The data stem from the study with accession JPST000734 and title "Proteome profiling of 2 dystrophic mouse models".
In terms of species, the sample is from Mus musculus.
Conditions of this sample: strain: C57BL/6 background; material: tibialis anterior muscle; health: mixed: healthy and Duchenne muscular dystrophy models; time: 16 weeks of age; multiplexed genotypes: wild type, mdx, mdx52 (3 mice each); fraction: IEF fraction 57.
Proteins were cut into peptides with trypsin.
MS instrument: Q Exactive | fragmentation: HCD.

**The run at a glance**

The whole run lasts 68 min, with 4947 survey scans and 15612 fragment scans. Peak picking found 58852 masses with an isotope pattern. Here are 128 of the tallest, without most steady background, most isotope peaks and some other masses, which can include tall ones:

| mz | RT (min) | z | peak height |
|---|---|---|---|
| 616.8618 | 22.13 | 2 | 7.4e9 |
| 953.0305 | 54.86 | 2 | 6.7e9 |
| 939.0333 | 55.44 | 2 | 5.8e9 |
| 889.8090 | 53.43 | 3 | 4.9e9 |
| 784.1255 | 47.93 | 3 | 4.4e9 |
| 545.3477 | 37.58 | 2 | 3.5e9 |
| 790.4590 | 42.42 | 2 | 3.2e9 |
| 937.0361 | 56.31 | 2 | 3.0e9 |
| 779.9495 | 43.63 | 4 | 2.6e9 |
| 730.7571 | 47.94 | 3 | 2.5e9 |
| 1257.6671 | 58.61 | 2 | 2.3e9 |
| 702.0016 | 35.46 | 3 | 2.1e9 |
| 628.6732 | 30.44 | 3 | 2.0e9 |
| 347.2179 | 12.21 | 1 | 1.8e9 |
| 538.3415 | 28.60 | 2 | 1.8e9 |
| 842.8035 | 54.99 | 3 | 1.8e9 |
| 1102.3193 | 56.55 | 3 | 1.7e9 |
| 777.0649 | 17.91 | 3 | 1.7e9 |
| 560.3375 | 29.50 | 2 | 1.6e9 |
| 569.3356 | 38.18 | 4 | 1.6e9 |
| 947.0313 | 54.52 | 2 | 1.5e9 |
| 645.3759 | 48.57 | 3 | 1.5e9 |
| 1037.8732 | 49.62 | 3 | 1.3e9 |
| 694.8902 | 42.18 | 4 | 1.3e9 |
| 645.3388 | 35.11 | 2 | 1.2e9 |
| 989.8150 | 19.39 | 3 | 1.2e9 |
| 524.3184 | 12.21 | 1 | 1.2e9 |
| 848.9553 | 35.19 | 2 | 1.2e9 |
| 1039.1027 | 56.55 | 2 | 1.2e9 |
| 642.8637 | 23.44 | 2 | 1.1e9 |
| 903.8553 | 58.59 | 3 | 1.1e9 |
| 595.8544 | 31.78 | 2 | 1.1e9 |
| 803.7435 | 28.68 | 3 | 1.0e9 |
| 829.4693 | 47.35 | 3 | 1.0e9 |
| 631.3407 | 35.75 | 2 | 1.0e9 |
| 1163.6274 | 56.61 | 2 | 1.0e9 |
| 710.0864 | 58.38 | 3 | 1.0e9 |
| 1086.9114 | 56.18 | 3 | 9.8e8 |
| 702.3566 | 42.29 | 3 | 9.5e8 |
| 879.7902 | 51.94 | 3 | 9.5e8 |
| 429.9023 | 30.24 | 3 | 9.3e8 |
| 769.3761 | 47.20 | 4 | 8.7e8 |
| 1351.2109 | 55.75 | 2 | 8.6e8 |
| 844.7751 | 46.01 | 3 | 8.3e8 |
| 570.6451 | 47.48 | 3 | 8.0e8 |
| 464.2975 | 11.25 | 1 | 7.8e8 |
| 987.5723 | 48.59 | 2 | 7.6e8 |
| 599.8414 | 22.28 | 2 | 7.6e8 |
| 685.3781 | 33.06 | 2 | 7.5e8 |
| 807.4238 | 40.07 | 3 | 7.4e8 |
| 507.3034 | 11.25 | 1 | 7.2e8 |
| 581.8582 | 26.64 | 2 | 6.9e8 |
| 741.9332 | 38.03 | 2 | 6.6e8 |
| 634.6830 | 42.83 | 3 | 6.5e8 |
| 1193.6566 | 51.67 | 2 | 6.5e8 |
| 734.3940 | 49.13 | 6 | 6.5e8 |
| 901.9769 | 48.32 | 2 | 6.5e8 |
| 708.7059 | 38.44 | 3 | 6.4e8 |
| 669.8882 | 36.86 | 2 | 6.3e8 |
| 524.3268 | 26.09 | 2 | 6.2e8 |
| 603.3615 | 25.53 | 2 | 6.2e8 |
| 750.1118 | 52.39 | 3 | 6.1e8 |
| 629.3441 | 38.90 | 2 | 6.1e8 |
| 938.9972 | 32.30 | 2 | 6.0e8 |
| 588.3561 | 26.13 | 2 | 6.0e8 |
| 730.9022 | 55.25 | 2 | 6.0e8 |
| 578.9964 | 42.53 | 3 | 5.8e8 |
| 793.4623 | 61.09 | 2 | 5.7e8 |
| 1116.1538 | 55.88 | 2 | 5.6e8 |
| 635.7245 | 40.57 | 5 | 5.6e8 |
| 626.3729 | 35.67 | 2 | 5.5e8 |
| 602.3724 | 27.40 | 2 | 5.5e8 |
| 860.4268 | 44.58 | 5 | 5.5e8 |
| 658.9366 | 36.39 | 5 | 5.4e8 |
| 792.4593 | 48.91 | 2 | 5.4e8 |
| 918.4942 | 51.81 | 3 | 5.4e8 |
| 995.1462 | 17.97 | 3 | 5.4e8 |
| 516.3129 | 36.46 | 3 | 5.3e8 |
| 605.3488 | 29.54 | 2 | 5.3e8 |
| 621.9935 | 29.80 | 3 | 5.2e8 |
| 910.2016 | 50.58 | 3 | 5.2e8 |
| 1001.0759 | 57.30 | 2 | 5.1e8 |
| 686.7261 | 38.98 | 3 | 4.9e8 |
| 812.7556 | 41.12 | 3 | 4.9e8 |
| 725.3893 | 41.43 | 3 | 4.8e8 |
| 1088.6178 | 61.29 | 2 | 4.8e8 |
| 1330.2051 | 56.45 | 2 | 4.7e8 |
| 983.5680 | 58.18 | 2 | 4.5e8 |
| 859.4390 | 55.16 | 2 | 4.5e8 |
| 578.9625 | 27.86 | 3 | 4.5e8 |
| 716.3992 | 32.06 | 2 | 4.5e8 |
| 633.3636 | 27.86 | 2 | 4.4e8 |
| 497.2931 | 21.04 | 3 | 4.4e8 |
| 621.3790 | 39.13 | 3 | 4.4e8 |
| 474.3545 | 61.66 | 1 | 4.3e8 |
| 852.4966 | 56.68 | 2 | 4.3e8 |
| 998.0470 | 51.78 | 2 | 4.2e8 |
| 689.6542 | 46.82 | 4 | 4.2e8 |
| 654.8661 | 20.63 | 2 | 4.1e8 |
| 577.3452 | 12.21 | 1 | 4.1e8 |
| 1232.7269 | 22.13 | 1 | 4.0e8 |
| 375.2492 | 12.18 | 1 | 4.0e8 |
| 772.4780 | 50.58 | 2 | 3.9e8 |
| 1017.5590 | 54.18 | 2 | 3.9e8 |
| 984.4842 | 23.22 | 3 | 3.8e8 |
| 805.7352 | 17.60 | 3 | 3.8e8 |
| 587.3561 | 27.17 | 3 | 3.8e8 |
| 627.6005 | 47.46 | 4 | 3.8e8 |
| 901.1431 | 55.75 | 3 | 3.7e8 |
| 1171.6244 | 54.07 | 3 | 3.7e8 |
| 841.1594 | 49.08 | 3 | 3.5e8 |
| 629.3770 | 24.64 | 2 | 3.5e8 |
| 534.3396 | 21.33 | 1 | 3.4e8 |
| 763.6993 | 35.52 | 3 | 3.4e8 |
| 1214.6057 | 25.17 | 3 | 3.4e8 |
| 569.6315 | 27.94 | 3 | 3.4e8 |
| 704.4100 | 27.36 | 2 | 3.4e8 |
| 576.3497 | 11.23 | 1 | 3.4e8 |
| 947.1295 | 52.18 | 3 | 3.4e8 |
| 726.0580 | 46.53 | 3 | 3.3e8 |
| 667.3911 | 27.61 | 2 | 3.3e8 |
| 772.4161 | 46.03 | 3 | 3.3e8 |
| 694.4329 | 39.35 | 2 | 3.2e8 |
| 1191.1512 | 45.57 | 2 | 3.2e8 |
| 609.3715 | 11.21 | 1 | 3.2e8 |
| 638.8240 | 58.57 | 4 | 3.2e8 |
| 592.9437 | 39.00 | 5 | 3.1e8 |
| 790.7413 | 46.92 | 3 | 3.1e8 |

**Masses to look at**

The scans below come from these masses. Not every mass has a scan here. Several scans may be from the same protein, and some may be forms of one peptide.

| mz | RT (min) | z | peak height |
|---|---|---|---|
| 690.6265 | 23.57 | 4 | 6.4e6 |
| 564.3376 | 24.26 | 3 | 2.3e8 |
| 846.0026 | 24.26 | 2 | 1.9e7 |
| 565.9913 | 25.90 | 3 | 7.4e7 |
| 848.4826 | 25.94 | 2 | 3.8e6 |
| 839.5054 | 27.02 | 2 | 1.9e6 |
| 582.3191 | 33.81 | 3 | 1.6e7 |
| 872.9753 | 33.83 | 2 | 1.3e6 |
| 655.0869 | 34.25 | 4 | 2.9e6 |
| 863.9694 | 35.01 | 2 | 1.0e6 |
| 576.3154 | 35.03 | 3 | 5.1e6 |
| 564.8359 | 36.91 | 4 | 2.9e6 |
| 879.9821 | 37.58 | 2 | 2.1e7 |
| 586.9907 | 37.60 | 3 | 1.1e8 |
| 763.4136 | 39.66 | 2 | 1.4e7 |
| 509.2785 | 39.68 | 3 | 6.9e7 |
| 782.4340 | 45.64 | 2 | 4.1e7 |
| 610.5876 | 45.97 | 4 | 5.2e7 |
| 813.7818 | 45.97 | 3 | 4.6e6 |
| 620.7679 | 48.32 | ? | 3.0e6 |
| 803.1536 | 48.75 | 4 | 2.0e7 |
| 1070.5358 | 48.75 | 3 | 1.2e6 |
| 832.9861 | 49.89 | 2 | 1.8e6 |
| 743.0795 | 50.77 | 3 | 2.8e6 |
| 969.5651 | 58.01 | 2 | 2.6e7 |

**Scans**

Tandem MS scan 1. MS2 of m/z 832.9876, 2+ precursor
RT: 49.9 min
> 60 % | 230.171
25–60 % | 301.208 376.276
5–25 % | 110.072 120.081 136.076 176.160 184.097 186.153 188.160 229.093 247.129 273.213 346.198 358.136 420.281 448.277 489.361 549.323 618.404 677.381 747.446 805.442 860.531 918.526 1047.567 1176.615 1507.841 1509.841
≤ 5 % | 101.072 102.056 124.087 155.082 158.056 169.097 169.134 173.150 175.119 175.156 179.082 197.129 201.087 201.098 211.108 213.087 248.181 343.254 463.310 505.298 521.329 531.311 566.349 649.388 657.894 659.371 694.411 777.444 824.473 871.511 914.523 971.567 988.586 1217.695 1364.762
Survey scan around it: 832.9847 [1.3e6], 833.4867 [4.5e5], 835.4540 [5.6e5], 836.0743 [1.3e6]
Top candidate: [+229.1629]-AFTQQIEELK[+229.1629], probability 99%
Protein: Myosin-4 (Myh4, Q5SX39) (or a close relative)
Explained peaks: 376.276 (y1 +K[+229.1629]); 489.361 (y2 +L); 618.404 (y3 +E); 747.446 (y4 +E); 860.531 (y5 +I); 988.586 (y6 +Q); 1217.695 (y8 +TQ); 1364.762 (y9 +F); 301.208 (b1 +[+229.1629]-A); 448.277 (b2 +F); 549.323 (b3 +T); 677.381 (b4 +Q); 805.442 (b5 +Q); 918.526 (b6 +I); 1047.567 (b7 +E); 1176.615 (b8 +E); 971.567 (y6-17); 531.311 (b3-18); 659.371 (b4-18); 273.213 (a1); 420.281 (a2); 521.329 (a3); 649.388 (a4); 777.444 (a5); 824.473 (parent-17^2); 101.072 (Q immonium); 102.056 (E immonium); 120.081 (F immonium); 230.171 (intact tag)

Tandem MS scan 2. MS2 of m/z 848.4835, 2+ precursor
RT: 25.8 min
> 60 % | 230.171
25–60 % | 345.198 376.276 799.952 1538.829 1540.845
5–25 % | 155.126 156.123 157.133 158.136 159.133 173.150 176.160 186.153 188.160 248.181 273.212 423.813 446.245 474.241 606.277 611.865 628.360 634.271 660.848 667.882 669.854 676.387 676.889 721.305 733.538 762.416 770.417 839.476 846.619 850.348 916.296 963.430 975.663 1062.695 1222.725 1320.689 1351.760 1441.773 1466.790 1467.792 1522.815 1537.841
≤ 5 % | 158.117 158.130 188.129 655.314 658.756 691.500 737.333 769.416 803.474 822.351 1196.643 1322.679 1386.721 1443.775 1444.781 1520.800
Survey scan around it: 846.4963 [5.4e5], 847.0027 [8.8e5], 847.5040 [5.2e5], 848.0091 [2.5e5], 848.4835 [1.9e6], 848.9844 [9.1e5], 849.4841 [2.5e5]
Top candidate: [+229.1629]-DEC[+57.0215]SELK[+229.1629]K[+229.1629], probability 99%
Protein: Myosin-4 (Myh4, Q5SX39) (or a close relative)
Explained peaks: 376.276 (y1 +K[+229.1629]); 733.538 (y2 +K[+229.1629]); 846.619 (y3 +L); 975.663 (y4 +E); 1062.695 (y5 +S); 1222.725 (y6 +C[+57.0215]); 611.865 (y6^2); 1351.760 (y7 +E); 676.387 (y7^2); 345.198 (b1 +[+229.1629]-D); 474.241 (b2 +E); 634.271 (b3 +C[+57.0215]); 721.305 (b4 +S); 850.348 (b5 +E); 963.430 (b6 +L); 1320.689 (b7 +K[+229.1629]); 660.848 (b7^2); 446.245 (a2); 606.277 (a3); 822.351 (a5); 839.476 (parent-18^2); 230.171 (intact tag); 676.889 (y7^2 13C)

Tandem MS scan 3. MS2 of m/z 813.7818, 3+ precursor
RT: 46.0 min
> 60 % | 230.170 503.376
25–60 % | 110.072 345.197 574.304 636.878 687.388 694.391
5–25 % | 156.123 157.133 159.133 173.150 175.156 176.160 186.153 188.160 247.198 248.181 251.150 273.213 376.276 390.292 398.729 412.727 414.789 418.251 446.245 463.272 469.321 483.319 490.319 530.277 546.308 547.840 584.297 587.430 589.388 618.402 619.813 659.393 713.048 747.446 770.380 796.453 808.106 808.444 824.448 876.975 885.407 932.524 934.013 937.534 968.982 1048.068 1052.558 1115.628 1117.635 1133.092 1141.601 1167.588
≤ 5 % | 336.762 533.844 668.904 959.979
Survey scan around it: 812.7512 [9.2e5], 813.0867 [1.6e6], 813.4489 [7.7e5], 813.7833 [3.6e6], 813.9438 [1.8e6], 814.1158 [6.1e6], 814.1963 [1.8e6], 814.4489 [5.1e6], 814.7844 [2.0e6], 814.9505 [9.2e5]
Top candidate: no confident match

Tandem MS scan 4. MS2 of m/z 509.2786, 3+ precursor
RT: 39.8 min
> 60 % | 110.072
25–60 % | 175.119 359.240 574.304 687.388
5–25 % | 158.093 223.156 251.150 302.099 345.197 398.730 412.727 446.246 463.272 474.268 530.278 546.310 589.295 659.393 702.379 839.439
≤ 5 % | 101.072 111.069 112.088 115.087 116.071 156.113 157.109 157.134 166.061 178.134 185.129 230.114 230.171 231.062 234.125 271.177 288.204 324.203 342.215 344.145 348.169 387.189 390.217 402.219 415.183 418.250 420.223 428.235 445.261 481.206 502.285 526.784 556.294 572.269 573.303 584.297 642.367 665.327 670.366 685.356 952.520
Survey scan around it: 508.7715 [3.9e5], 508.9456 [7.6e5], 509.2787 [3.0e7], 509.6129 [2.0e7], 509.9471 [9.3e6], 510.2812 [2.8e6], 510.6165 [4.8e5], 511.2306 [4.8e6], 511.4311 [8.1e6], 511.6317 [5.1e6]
Top candidate: [+229.1629]-DTQLHLDDALR, probability 99%
Protein: Myosin-4 (Myh4, Q5SX39) (or a close relative)
Explained peaks: 175.119 (y1 +R); 288.204 (y2 +L); 359.240 (y3 +A); 474.268 (y4 +D); 589.295 (y5 +D); 702.379 (y6 +L); 839.439 (y7 +H); 420.223 (y7^2); 952.520 (y8 +L); 345.197 (b1 +[+229.1629]-D); 446.246 (b2 +T); 574.304 (b3 +Q); 687.388 (b4 +L); 412.727 (b5^2 +H); 526.784 (b7^2 +LD); 584.297 (b8^2 +D); 157.109 (y1-18); 158.093 (y1-17); 271.177 (y2-17); 342.215 (y3-17); 572.269 (y5-17); 685.356 (y6-17); 428.235 (b2-18); 556.294 (b3-18); 670.366 (b4-17); 418.250 (a2); 546.310 (a3); 659.393 (a4); 157.134 (internal-AL-28); 185.129 (internal-AL); 223.156 (internal-LH-28); 230.114 (internal-TQ); 231.062 (internal-DD); 251.150 (internal-LH); 302.099 (internal-DDA); 344.145 (internal-LDD); 415.183 (internal-LDDA); 481.206 (internal-HLDD); 101.072 (Q immonium); 110.072 (H immonium); 112.088 (R-17 immonium); 230.171 (intact tag)

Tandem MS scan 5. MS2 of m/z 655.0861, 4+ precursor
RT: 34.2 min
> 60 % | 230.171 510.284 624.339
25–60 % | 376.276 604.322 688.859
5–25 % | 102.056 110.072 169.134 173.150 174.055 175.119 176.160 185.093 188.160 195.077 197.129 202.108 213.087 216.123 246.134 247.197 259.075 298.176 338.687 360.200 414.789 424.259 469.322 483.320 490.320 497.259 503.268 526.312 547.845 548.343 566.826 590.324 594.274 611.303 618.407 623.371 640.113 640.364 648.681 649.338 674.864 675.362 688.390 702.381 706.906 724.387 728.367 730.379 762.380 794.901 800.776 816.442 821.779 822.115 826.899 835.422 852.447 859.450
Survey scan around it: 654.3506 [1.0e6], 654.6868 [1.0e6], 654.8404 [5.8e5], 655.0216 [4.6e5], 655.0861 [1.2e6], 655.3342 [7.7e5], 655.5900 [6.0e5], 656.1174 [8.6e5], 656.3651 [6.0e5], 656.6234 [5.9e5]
Top candidate: [+229.1629]-K[+229.1629]MEGDLN[+0.9840]EM[+15.9949]EIQLNHANR, probability 99%
Protein: Myosin-4 (Myh4, Q5SX39) (or a close relative)
Explained peaks: 175.119 (y1 +R); 360.200 (y3 +AN); 497.259 (y4 +H); 611.303 (y5 +N); 724.387 (y6 +L); 852.447 (y7 +Q); 424.259 (b3^2 +[+229.1629]-K[+229.1629]ME); 510.284 (b5^2 +GD); 566.826 (b6^2 +L); 624.339 (b7^2 +N[+0.9840]); 688.859 (b8^2 +E); 762.380 (b9^2 +M[+15.9949]); 826.899 (b10^2 +E); 594.274 (y5-17); 835.422 (y7-17); 102.056 (E immonium); 110.072 (H immonium); 230.171 (intact tag)

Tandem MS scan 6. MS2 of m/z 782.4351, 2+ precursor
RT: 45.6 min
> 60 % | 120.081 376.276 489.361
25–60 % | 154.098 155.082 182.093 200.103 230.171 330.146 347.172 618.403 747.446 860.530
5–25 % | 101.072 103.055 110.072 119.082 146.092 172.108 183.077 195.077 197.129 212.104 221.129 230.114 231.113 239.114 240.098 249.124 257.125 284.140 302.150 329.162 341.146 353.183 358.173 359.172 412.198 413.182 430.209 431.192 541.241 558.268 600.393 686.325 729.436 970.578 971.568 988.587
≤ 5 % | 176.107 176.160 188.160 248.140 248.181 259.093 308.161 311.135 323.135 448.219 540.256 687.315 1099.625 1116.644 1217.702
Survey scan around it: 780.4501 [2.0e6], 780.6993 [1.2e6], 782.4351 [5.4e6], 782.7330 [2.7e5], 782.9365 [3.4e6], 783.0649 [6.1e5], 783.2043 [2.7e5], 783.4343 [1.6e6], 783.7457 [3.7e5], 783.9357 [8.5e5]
Compared with scan 1, the neutral mass is about 101.11 Da lighter. Recurring here: scan 1's y1, y2, y3, y4, y5, y6 and y8. Shifted by that mass: scan 1's b1 to 200.103 (b2 here), b2 to 347.172 (b3 here), b3 to 448.219 (b4 here).
Top candidate: QAFTQQIEELK[+229.1629], probability 99%
Protein: Myosin-4 (Myh4, Q5SX39) (or a close relative)
Explained peaks: 376.276 (y1 +K[+229.1629]); 489.361 (y2 +L); 618.403 (y3 +E); 747.446 (y4 +E); 860.530 (y5 +I); 988.587 (y6 +Q); 1116.644 (y7 +Q); 1217.702 (y8 +T); 200.103 (b2 +QA); 347.172 (b3 +F); 448.219 (b4 +T); 600.393 (y3-18); 729.436 (y4-18); 970.578 (y6-18); 971.568 (y6-17); 1099.625 (y7-17); 182.093 (b2-18); 183.077 (b2-17); 329.162 (b3-18); 330.146 (b3-17); 430.209 (b4-18); 431.192 (b4-17); 558.268 (b5-18); 686.325 (b6-18); 687.315 (b6-17); 101.072 (a1); 172.108 (a2); 212.104 (internal-TQ-18); 221.129 (internal-FT-28); 230.114 (internal-TQ); 231.113 (internal-FT-18); 249.124 (internal-FT); 257.125 (internal-QQ); 259.093 (internal-EE); 358.173 (internal-TQQ); 120.081 (F immonium); 230.171 (intact tag)

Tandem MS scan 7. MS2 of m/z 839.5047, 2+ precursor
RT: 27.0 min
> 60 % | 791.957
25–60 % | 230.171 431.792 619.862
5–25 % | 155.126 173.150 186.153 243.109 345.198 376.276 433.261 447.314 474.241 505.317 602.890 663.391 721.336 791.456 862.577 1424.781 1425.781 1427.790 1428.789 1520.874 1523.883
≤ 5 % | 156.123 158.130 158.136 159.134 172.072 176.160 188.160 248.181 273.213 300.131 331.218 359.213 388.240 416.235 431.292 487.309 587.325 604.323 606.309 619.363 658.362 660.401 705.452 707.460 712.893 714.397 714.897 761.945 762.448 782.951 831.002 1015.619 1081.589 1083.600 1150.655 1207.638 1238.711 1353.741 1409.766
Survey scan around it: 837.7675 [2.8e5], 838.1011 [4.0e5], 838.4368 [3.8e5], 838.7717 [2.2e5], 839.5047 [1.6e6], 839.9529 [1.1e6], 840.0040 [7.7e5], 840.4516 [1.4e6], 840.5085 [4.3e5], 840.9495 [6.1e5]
Top candidate: [+229.1629]-EDLAK[+229.1629]SEAK[+229.1629], probability 60%; [+229.1629]-DELAK[+229.1629]SEAK[+229.1629], probability 25%
The fragments do not clearly separate these candidates.
Protein: Myosin-4 (Myh4, Q5SX39), if the peptide is right
Explained peaks under the best match: 376.276 (y1 +K[+229.1629]); 447.314 (y2 +A); 663.391 (y4 +SE); 602.890 (y7^2 +LAK[+229.1629]); 660.401 (y8^2 +D); 359.213 (b1 +[+229.1629]-E); 474.241 (b2 +D); 587.325 (b3 +L); 658.362 (b4 +A); 1015.619 (b5 +K[+229.1629]); 331.218 (a1); 230.171 (intact tag)

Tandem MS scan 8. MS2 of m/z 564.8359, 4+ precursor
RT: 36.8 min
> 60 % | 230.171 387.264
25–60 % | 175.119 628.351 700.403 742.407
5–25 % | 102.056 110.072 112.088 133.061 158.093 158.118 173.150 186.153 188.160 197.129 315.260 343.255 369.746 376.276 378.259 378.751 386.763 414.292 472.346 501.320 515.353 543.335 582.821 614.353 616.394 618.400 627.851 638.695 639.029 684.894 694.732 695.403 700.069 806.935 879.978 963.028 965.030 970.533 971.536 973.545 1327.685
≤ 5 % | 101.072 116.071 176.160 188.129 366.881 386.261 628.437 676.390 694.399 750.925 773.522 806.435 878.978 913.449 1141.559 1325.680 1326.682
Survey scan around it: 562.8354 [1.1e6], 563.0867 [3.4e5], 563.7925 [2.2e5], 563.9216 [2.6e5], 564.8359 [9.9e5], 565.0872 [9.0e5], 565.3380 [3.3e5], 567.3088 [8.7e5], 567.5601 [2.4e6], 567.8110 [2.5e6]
Top candidate: [+229.1629]-IAEK[+229.1629]D[-18.0106]EEIDQLK[+229.1629]R, probability 65%; [+229.1629]-IAEK[+229.1629]DE[-18.0106]EIDQLK[+229.1629]R, probability 10%; [+229.1629]-IAEK[+229.1629]DEE[-18.0106]IDQLK[+229.1629]R, probability 10%
The doubt is over which residue is modified.
Protein: Myosin-4 (Myh4, Q5SX39) (or a close relative)
Explained peaks under the best match: 175.119 (y1 +R); 773.522 (y4 +QLK[+229.1629]); 387.264 (y4^2); 501.320 (y6^2 +ID); 638.695 (y12^3); 343.255 (b1 +[+229.1629]-I); 414.292 (b2 +A); 543.335 (b3 +E); 628.351 (b7^2); 684.894 (b8^2 +I); 742.407 (b9^2 +D); 806.435 (b10^2 +Q); 158.093 (y1-17); 515.353 (y2-17); 628.437 (y3-17); 378.751 (y4-17^2); 315.260 (a1); 101.072 (Q immonium); 102.056 (E immonium); 112.088 (R-17 immonium); 230.171 (intact tag); 639.029 (y12^3 13C); 806.935 (b10^2 13C)

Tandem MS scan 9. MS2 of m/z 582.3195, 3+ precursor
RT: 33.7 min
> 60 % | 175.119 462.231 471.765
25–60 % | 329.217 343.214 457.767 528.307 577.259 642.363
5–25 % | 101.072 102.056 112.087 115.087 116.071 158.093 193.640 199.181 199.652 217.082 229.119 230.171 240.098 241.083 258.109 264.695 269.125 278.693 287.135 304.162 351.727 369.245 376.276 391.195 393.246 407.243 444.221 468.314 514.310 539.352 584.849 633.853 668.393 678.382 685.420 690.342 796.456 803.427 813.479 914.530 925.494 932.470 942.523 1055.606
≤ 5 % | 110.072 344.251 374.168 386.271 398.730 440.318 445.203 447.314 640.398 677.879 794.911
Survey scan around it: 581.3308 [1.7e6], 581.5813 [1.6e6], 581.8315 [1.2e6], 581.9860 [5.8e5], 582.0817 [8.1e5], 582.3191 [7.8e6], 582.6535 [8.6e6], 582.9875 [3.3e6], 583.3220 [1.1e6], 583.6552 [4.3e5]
Top candidate: [+229.1629]-RVAEQELLDASER, probability 99%
Protein: Myosin-4 (Myh4, Q5SX39)
Explained peaks: 175.119 (y1 +R); 304.162 (y2 +E); 391.195 (y3 +S); 462.231 (y4 +A); 577.259 (y5 +D); 690.342 (y6 +L); 803.427 (y7 +L); 932.470 (y8 +E); 386.271 (b1 +[+229.1629]-R); 193.640 (b1^2); 278.693 (b3^2 +VA); 685.420 (b4 +E); 343.214 (b4^2); 813.479 (b5 +Q); 407.243 (b5^2); 942.523 (b6 +E); 471.765 (b6^2); 1055.606 (b7 +L); 528.307 (b7^2); 584.849 (b8^2 +L); 642.363 (b9^2 +D); 677.879 (b10^2 +A); 158.093 (y1-17); 287.135 (y2-17); 374.168 (y3-17); 444.221 (y4-18); 445.203 (y4-17); 468.314 (b2-17); 539.352 (b3-17); 668.393 (b4-17); 796.456 (b5-17); 398.730 (b5-17^2); 925.494 (b6-17); 633.853 (b9-17^2); 914.530 (a6); 217.082 (internal-SE); 229.119 (internal-LD); 240.098 (internal-EQ-18); 258.109 (internal-EQ); 101.072 (Q immonium); 102.056 (E immonium); 112.087 (R-17 immonium); 230.171 (intact tag)

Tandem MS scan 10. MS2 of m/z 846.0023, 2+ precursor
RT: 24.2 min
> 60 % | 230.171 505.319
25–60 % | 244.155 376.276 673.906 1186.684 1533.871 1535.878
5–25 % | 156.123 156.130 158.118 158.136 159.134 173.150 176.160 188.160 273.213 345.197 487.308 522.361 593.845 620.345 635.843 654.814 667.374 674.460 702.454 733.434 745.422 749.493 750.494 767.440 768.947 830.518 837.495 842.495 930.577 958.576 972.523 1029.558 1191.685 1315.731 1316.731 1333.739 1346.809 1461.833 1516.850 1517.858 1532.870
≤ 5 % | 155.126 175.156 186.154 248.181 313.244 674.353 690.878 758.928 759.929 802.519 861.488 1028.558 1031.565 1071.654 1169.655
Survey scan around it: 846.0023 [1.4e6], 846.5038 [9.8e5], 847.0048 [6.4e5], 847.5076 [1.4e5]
Top candidate: [+229.1629]-DK[+229.1629]QQLDEK[+229.1629], probability 99%
Protein: Myosin-4 (Myh4, Q5SX39) (or a close relative)
Explained peaks: 376.276 (y1 +K[+229.1629]); 505.319 (y2 +E); 620.345 (y3 +D); 733.434 (y4 +L); 861.488 (y5 +Q); 1346.809 (y7 +K[+229.1629]Q); 673.906 (y7^2); 345.197 (b1 +[+229.1629]-D); 702.454 (b2 +K[+229.1629]); 830.518 (b3 +Q); 958.576 (b4 +Q); 1071.654 (b5 +L); 1186.684 (b6 +D); 593.845 (b6^2); 1315.731 (b7 +E); 487.308 (y2-18); 972.523 (y6-17); 1169.655 (b6-17); 674.460 (a2); 802.519 (a3); 930.577 (a4); 837.495 (parent-17^2); 230.171 (intact tag); 1316.731 (b7 13C)

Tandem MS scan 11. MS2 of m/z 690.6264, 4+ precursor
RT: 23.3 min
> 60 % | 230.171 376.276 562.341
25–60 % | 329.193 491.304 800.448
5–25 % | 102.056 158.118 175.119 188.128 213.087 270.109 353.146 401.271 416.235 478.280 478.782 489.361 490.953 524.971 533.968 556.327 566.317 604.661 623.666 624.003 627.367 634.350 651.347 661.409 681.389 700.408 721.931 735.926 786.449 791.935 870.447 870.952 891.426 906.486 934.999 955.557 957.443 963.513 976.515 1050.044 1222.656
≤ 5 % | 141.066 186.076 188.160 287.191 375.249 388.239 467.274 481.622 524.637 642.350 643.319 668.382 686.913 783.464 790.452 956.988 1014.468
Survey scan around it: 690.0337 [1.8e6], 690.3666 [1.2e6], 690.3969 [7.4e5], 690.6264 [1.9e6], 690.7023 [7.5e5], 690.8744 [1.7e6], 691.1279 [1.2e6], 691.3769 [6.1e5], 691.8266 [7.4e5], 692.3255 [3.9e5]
Top candidate: [+229.1629]-QK[+229.1629]QRE[+14.0157]EQAEPDGTEVADK[+229.1629], probability 40%; [+229.1629]-QK[+229.1629]QREE[+14.0157]QAEPDGTEVADK[+229.1629], probability 40%
The doubt is over which residue is modified.
Protein: Myosin-4 (Myh4, Q5SX39) (or a close relative)
Explained peaks under the best match: 376.276 (y1 +K[+229.1629]); 491.304 (y2 +D); 562.341 (y3 +A); 661.409 (y4 +V); 790.452 (y5 +E); 700.408 (b7^2); 467.274 (b7^3); 735.926 (b8^2 +A); 490.953 (b8^3); 800.448 (b9^2 +E); 533.968 (b9^3); 566.317 (b10^3 +P); 906.486 (b11^2 +D); 604.661 (b11^3); 934.999 (b12^2 +G); 623.666 (b12^3); 1050.044 (b14^2 +TE); 627.367 (b6-18^2); 791.935 (b9-17^2); 976.515 (b13-18^2); 213.087 (internal-PD); 270.109 (internal-PDG); 102.056 (E immonium); 230.171 (intact tag); 624.003 (b12^3 13C)

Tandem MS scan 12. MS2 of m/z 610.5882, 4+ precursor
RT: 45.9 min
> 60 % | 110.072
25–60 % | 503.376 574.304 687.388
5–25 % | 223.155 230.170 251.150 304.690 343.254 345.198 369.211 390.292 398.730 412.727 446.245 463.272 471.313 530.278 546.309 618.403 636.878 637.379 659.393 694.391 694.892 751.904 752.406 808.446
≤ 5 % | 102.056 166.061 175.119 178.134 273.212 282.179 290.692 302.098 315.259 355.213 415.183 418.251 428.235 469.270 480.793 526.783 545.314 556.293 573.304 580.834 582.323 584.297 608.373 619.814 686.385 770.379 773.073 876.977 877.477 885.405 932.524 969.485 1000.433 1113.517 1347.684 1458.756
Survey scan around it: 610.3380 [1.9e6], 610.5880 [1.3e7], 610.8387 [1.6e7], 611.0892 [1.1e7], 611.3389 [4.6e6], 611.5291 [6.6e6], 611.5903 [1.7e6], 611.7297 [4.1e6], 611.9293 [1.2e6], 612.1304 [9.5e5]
Top candidate: no reliable match

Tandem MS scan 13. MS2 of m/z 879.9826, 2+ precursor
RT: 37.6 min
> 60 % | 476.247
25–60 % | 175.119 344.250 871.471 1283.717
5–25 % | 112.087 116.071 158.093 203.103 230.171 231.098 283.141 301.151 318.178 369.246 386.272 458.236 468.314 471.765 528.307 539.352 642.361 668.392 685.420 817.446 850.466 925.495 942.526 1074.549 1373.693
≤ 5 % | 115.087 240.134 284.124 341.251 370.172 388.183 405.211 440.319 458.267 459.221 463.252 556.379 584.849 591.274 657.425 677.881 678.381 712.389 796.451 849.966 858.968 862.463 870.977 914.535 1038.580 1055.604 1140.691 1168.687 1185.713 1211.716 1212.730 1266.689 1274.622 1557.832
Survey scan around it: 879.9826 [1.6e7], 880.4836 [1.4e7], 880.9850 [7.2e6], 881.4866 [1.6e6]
Relative to scan 9, this peptide measures about 14.01 Da heavier. Recurring here: scan 9's b6, b6^2, b7, b7^2, b8^2, b9^2, b10^2 and y1. Moved by the same mass: scan 9's y2 to 318.178, y3 to 405.211, y4 to 476.247, y5 to 591.274, y7 to 817.446.
Top candidate: [+229.1629]-RVAEQELLDASE[+14.0157]R, probability 90%
Protein: Myosin-4 (Myh4, Q5SX39)
Explained peaks: 175.119 (y1 +R); 318.178 (y2 +E[+14.0157]); 405.211 (y3 +S); 476.247 (y4 +A); 591.274 (y5 +D); 817.446 (y7 +LL); 1074.549 (y9 +QE); 1274.622 (y11 +AE); 1373.693 (y12 +V); 386.272 (b1 +[+229.1629]-R); 556.379 (b3 +VA); 685.420 (b4 +E); 942.526 (b6 +QE); 471.765 (b6^2); 1055.604 (b7 +L); 528.307 (b7^2); 1168.687 (b8 +L); 584.849 (b8^2); 1283.717 (b9 +D); 642.361 (b9^2); 677.881 (b10^2 +A); 158.093 (y1-17); 301.151 (y2-17); 388.183 (y3-17); 458.236 (y4-18); 459.221 (y4-17); 468.314 (b2-17); 539.352 (b3-17); 668.392 (b4-17); 796.451 (b5-17); 925.495 (b6-17); 463.252 (b6-17^2); 1038.580 (b7-17); 1266.689 (b9-17); 712.389 (b11-18^2); 657.425 (a4); 1140.691 (a8); 870.977 (parent-18^2); 871.471 (parent-17^2); 203.103 (internal-SE[+14.0157]-28); 231.098 (internal-SE[+14.0157]); 112.087 (R-17 immonium); 230.171 (intact tag); 678.381 (b10^2 13C)

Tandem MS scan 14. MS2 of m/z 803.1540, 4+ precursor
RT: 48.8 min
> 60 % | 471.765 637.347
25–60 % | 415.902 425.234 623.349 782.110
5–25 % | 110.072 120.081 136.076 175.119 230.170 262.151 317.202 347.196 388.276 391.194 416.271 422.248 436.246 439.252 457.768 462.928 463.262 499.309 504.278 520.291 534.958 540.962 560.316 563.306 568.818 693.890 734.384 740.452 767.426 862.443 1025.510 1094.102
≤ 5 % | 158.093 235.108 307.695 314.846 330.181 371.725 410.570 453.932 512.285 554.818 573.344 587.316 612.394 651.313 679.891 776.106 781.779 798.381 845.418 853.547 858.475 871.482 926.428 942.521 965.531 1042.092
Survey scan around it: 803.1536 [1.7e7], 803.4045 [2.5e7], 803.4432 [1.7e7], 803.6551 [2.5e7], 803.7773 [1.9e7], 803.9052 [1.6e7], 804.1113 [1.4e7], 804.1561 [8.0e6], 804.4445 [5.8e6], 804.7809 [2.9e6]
Top candidate: [+229.1629]-K[+100.0160]RQEAPPHIFSISDNAYQFM[+15.9949]LTDR, probability 85%
Protein: Myosin-4 (Myh4, Q5SX39) (or a close relative)
Explained peaks: 175.119 (y1 +R); 391.194 (y3 +TD); 504.278 (y4 +L); 651.313 (y5 +M[+15.9949]); 798.381 (y6 +F); 307.695 (b2^2 +[+229.1629]-K[+100.0160]R); 371.725 (b3^2 +Q); 871.482 (b4 +E); 436.246 (b4^2); 942.521 (b5 +A); 471.765 (b5^2); 314.846 (b5^3); 520.291 (b6^2 +P); 347.196 (b6^3); 568.818 (b7^2 +P); 637.347 (b8^2 +H); 425.234 (b8^3); 693.890 (b9^2 +I); 462.928 (b9^3); 767.426 (b10^2 +F); 540.962 (b11^3 +S); 158.093 (y1-17); 587.316 (y5-64); 734.384 (y6-64); 862.443 (y7-64); 1025.510 (y8-64); 858.475 (b12-18^2); 235.108 (internal-FS); 110.072 (H immonium); 120.081 (F immonium); 136.076 (Y immonium); 230.170 (intact tag); 463.262 (b9^3 13C)

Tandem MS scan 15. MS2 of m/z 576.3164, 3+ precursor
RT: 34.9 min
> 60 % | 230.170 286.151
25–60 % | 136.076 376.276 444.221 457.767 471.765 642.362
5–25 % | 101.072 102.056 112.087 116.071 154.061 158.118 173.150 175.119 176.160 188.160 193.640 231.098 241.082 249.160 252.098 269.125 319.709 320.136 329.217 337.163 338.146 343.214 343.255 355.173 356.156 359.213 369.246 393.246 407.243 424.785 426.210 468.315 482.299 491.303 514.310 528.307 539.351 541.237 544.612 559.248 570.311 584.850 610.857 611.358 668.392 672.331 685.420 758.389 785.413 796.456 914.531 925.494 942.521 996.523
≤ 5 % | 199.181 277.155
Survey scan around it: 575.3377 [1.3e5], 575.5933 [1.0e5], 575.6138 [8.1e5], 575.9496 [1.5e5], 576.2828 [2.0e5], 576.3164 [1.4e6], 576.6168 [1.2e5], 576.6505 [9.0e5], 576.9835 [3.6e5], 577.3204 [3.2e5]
Compared with scan 9, this peptide measures about 18.01 Da lighter. Shared peaks include scan 9's b4^2, b5^2, b6, b6^2, b7^2, b8^2, b9^2 and y1. Shifted by that mass: that scan's y2 to 286.151, y4 to 444.221, y5 to 559.248, y6 to 672.331, y7 to 785.413.
Top candidate: [+229.1629]-RVAEQELLDASE[-18.0106]R, probability 85%
Protein: Myosin-4 (Myh4, Q5SX39)
Explained peaks: 175.119 (y1 +R); 286.151 (y2 +E[-18.0106]); 444.221 (y4 +AS); 559.248 (y5 +D); 672.331 (y6 +L); 785.413 (y7 +L); 193.640 (b1^2 +[+229.1629]-R); 685.420 (b4 +VAE); 343.214 (b4^2); 407.243 (b5^2 +Q); 942.521 (b6 +E); 471.765 (b6^2); 528.307 (b7^2 +L); 584.850 (b8^2 +L); 642.362 (b9^2 +D); 269.125 (y2-17); 355.173 (y3-18); 356.156 (y3-17); 426.210 (y4-18); 541.237 (y5-18); 468.315 (b2-17); 539.351 (b3-17); 668.392 (b4-17); 796.456 (b5-17); 925.494 (b6-17); 914.531 (a6); 570.311 (parent-18^3); 101.072 (Q immonium); 102.056 (E immonium); 112.087 (R-17 immonium); 230.170 (intact tag)

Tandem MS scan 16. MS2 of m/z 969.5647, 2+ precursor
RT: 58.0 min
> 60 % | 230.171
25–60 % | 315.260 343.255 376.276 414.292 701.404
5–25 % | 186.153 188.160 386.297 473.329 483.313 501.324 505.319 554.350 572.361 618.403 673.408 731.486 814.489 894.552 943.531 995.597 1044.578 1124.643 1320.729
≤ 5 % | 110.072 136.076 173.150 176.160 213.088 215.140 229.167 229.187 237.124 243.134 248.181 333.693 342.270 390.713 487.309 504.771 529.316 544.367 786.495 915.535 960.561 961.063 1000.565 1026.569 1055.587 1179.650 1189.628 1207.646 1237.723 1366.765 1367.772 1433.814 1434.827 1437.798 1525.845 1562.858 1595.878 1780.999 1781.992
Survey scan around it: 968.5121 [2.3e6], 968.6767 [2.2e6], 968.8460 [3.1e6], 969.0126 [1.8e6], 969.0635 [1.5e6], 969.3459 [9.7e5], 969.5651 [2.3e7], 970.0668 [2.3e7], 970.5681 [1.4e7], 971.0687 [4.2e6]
Top candidate: unassigned

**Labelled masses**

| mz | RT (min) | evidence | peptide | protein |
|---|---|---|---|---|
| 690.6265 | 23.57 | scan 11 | [+229.1629]-QK[+229.1629]QRE[+14.0157]EQAEPDGTEVADK[+229.1629] (site uncertain) | Myh4 (or a close relative) |
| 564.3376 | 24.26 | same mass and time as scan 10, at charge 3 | [+229.1629]-DK[+229.1629]QQLDEK[+229.1629] | Myh4 (or a close relative) |
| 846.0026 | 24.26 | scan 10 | [+229.1629]-DK[+229.1629]QQLDEK[+229.1629] | Myh4 (or a close relative) |
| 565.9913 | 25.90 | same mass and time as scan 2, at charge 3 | [+229.1629]-DEC[+57.0215]SELK[+229.1629]K[+229.1629] | Myh4 (or a close relative) |
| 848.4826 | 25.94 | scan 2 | [+229.1629]-DEC[+57.0215]SELK[+229.1629]K[+229.1629] | Myh4 (or a close relative) |
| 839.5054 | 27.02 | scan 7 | [+229.1629]-EDLAK[+229.1629]SEAK[+229.1629] (uncertain) | Myh4, if the peptide is right |
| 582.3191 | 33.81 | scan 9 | [+229.1629]-RVAEQELLDASER | Myh4 |
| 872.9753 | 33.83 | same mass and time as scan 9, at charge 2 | [+229.1629]-RVAEQELLDASER | Myh4 |
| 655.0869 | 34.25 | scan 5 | [+229.1629]-K[+229.1629]MEGDLN[+0.9840]EM[+15.9949]EIQLNHANR | Myh4 (or a close relative) |
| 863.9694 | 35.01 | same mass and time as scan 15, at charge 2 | [+229.1629]-RVAEQELLDASE[-18.0106]R | Myh4 |
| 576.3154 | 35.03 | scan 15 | [+229.1629]-RVAEQELLDASE[-18.0106]R | Myh4 |
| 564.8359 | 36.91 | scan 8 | [+229.1629]-IAEK[+229.1629]D[-18.0106]EEIDQLK[+229.1629]R (site uncertain) | Myh4 (or a close relative) |
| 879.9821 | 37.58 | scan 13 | [+229.1629]-RVAEQELLDASE[+14.0157]R | Myh4 |
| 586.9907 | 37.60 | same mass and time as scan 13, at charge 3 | [+229.1629]-RVAEQELLDASE[+14.0157]R | Myh4 |
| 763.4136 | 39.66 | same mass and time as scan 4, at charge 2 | [+229.1629]-DTQLHLDDALR | Myh4 (or a close relative) |
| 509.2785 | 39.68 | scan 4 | [+229.1629]-DTQLHLDDALR | Myh4 (or a close relative) |
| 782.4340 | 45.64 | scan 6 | QAFTQQIEELK[+229.1629] | Myh4 (or a close relative) |
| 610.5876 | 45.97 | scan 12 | unknown | - |
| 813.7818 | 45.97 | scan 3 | unknown | - |
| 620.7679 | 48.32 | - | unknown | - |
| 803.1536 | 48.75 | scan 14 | [+229.1629]-K[+100.0160]RQEAPPHIFSISDNAYQFM[+15.9949]LTDR | Myh4 (or a close relative) |
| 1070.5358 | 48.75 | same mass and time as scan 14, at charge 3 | [+229.1629]-K[+100.0160]RQEAPPHIFSISDNAYQFM[+15.9949]LTDR | Myh4 (or a close relative) |
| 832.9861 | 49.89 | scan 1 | [+229.1629]-AFTQQIEELK[+229.1629] | Myh4 (or a close relative) |
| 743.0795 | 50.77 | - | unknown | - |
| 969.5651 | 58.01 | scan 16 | unknown | - |

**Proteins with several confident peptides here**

- Scans 1, 2, 4, 5, 6, 8, 9, 10, 11, 13, 14 and 15: 10 peptides of Myosin-4 (Myh4, Q5SX39). These scans cover residues 147-170, 369-386, 949-956, 1076-1083, 1310-1320, 1580-1592, 1621-1638, 1656-1666 and 1704-1716 of its 1939 residues. 9 of the peptides could also come from a close relative. Scan 7 may belong here too.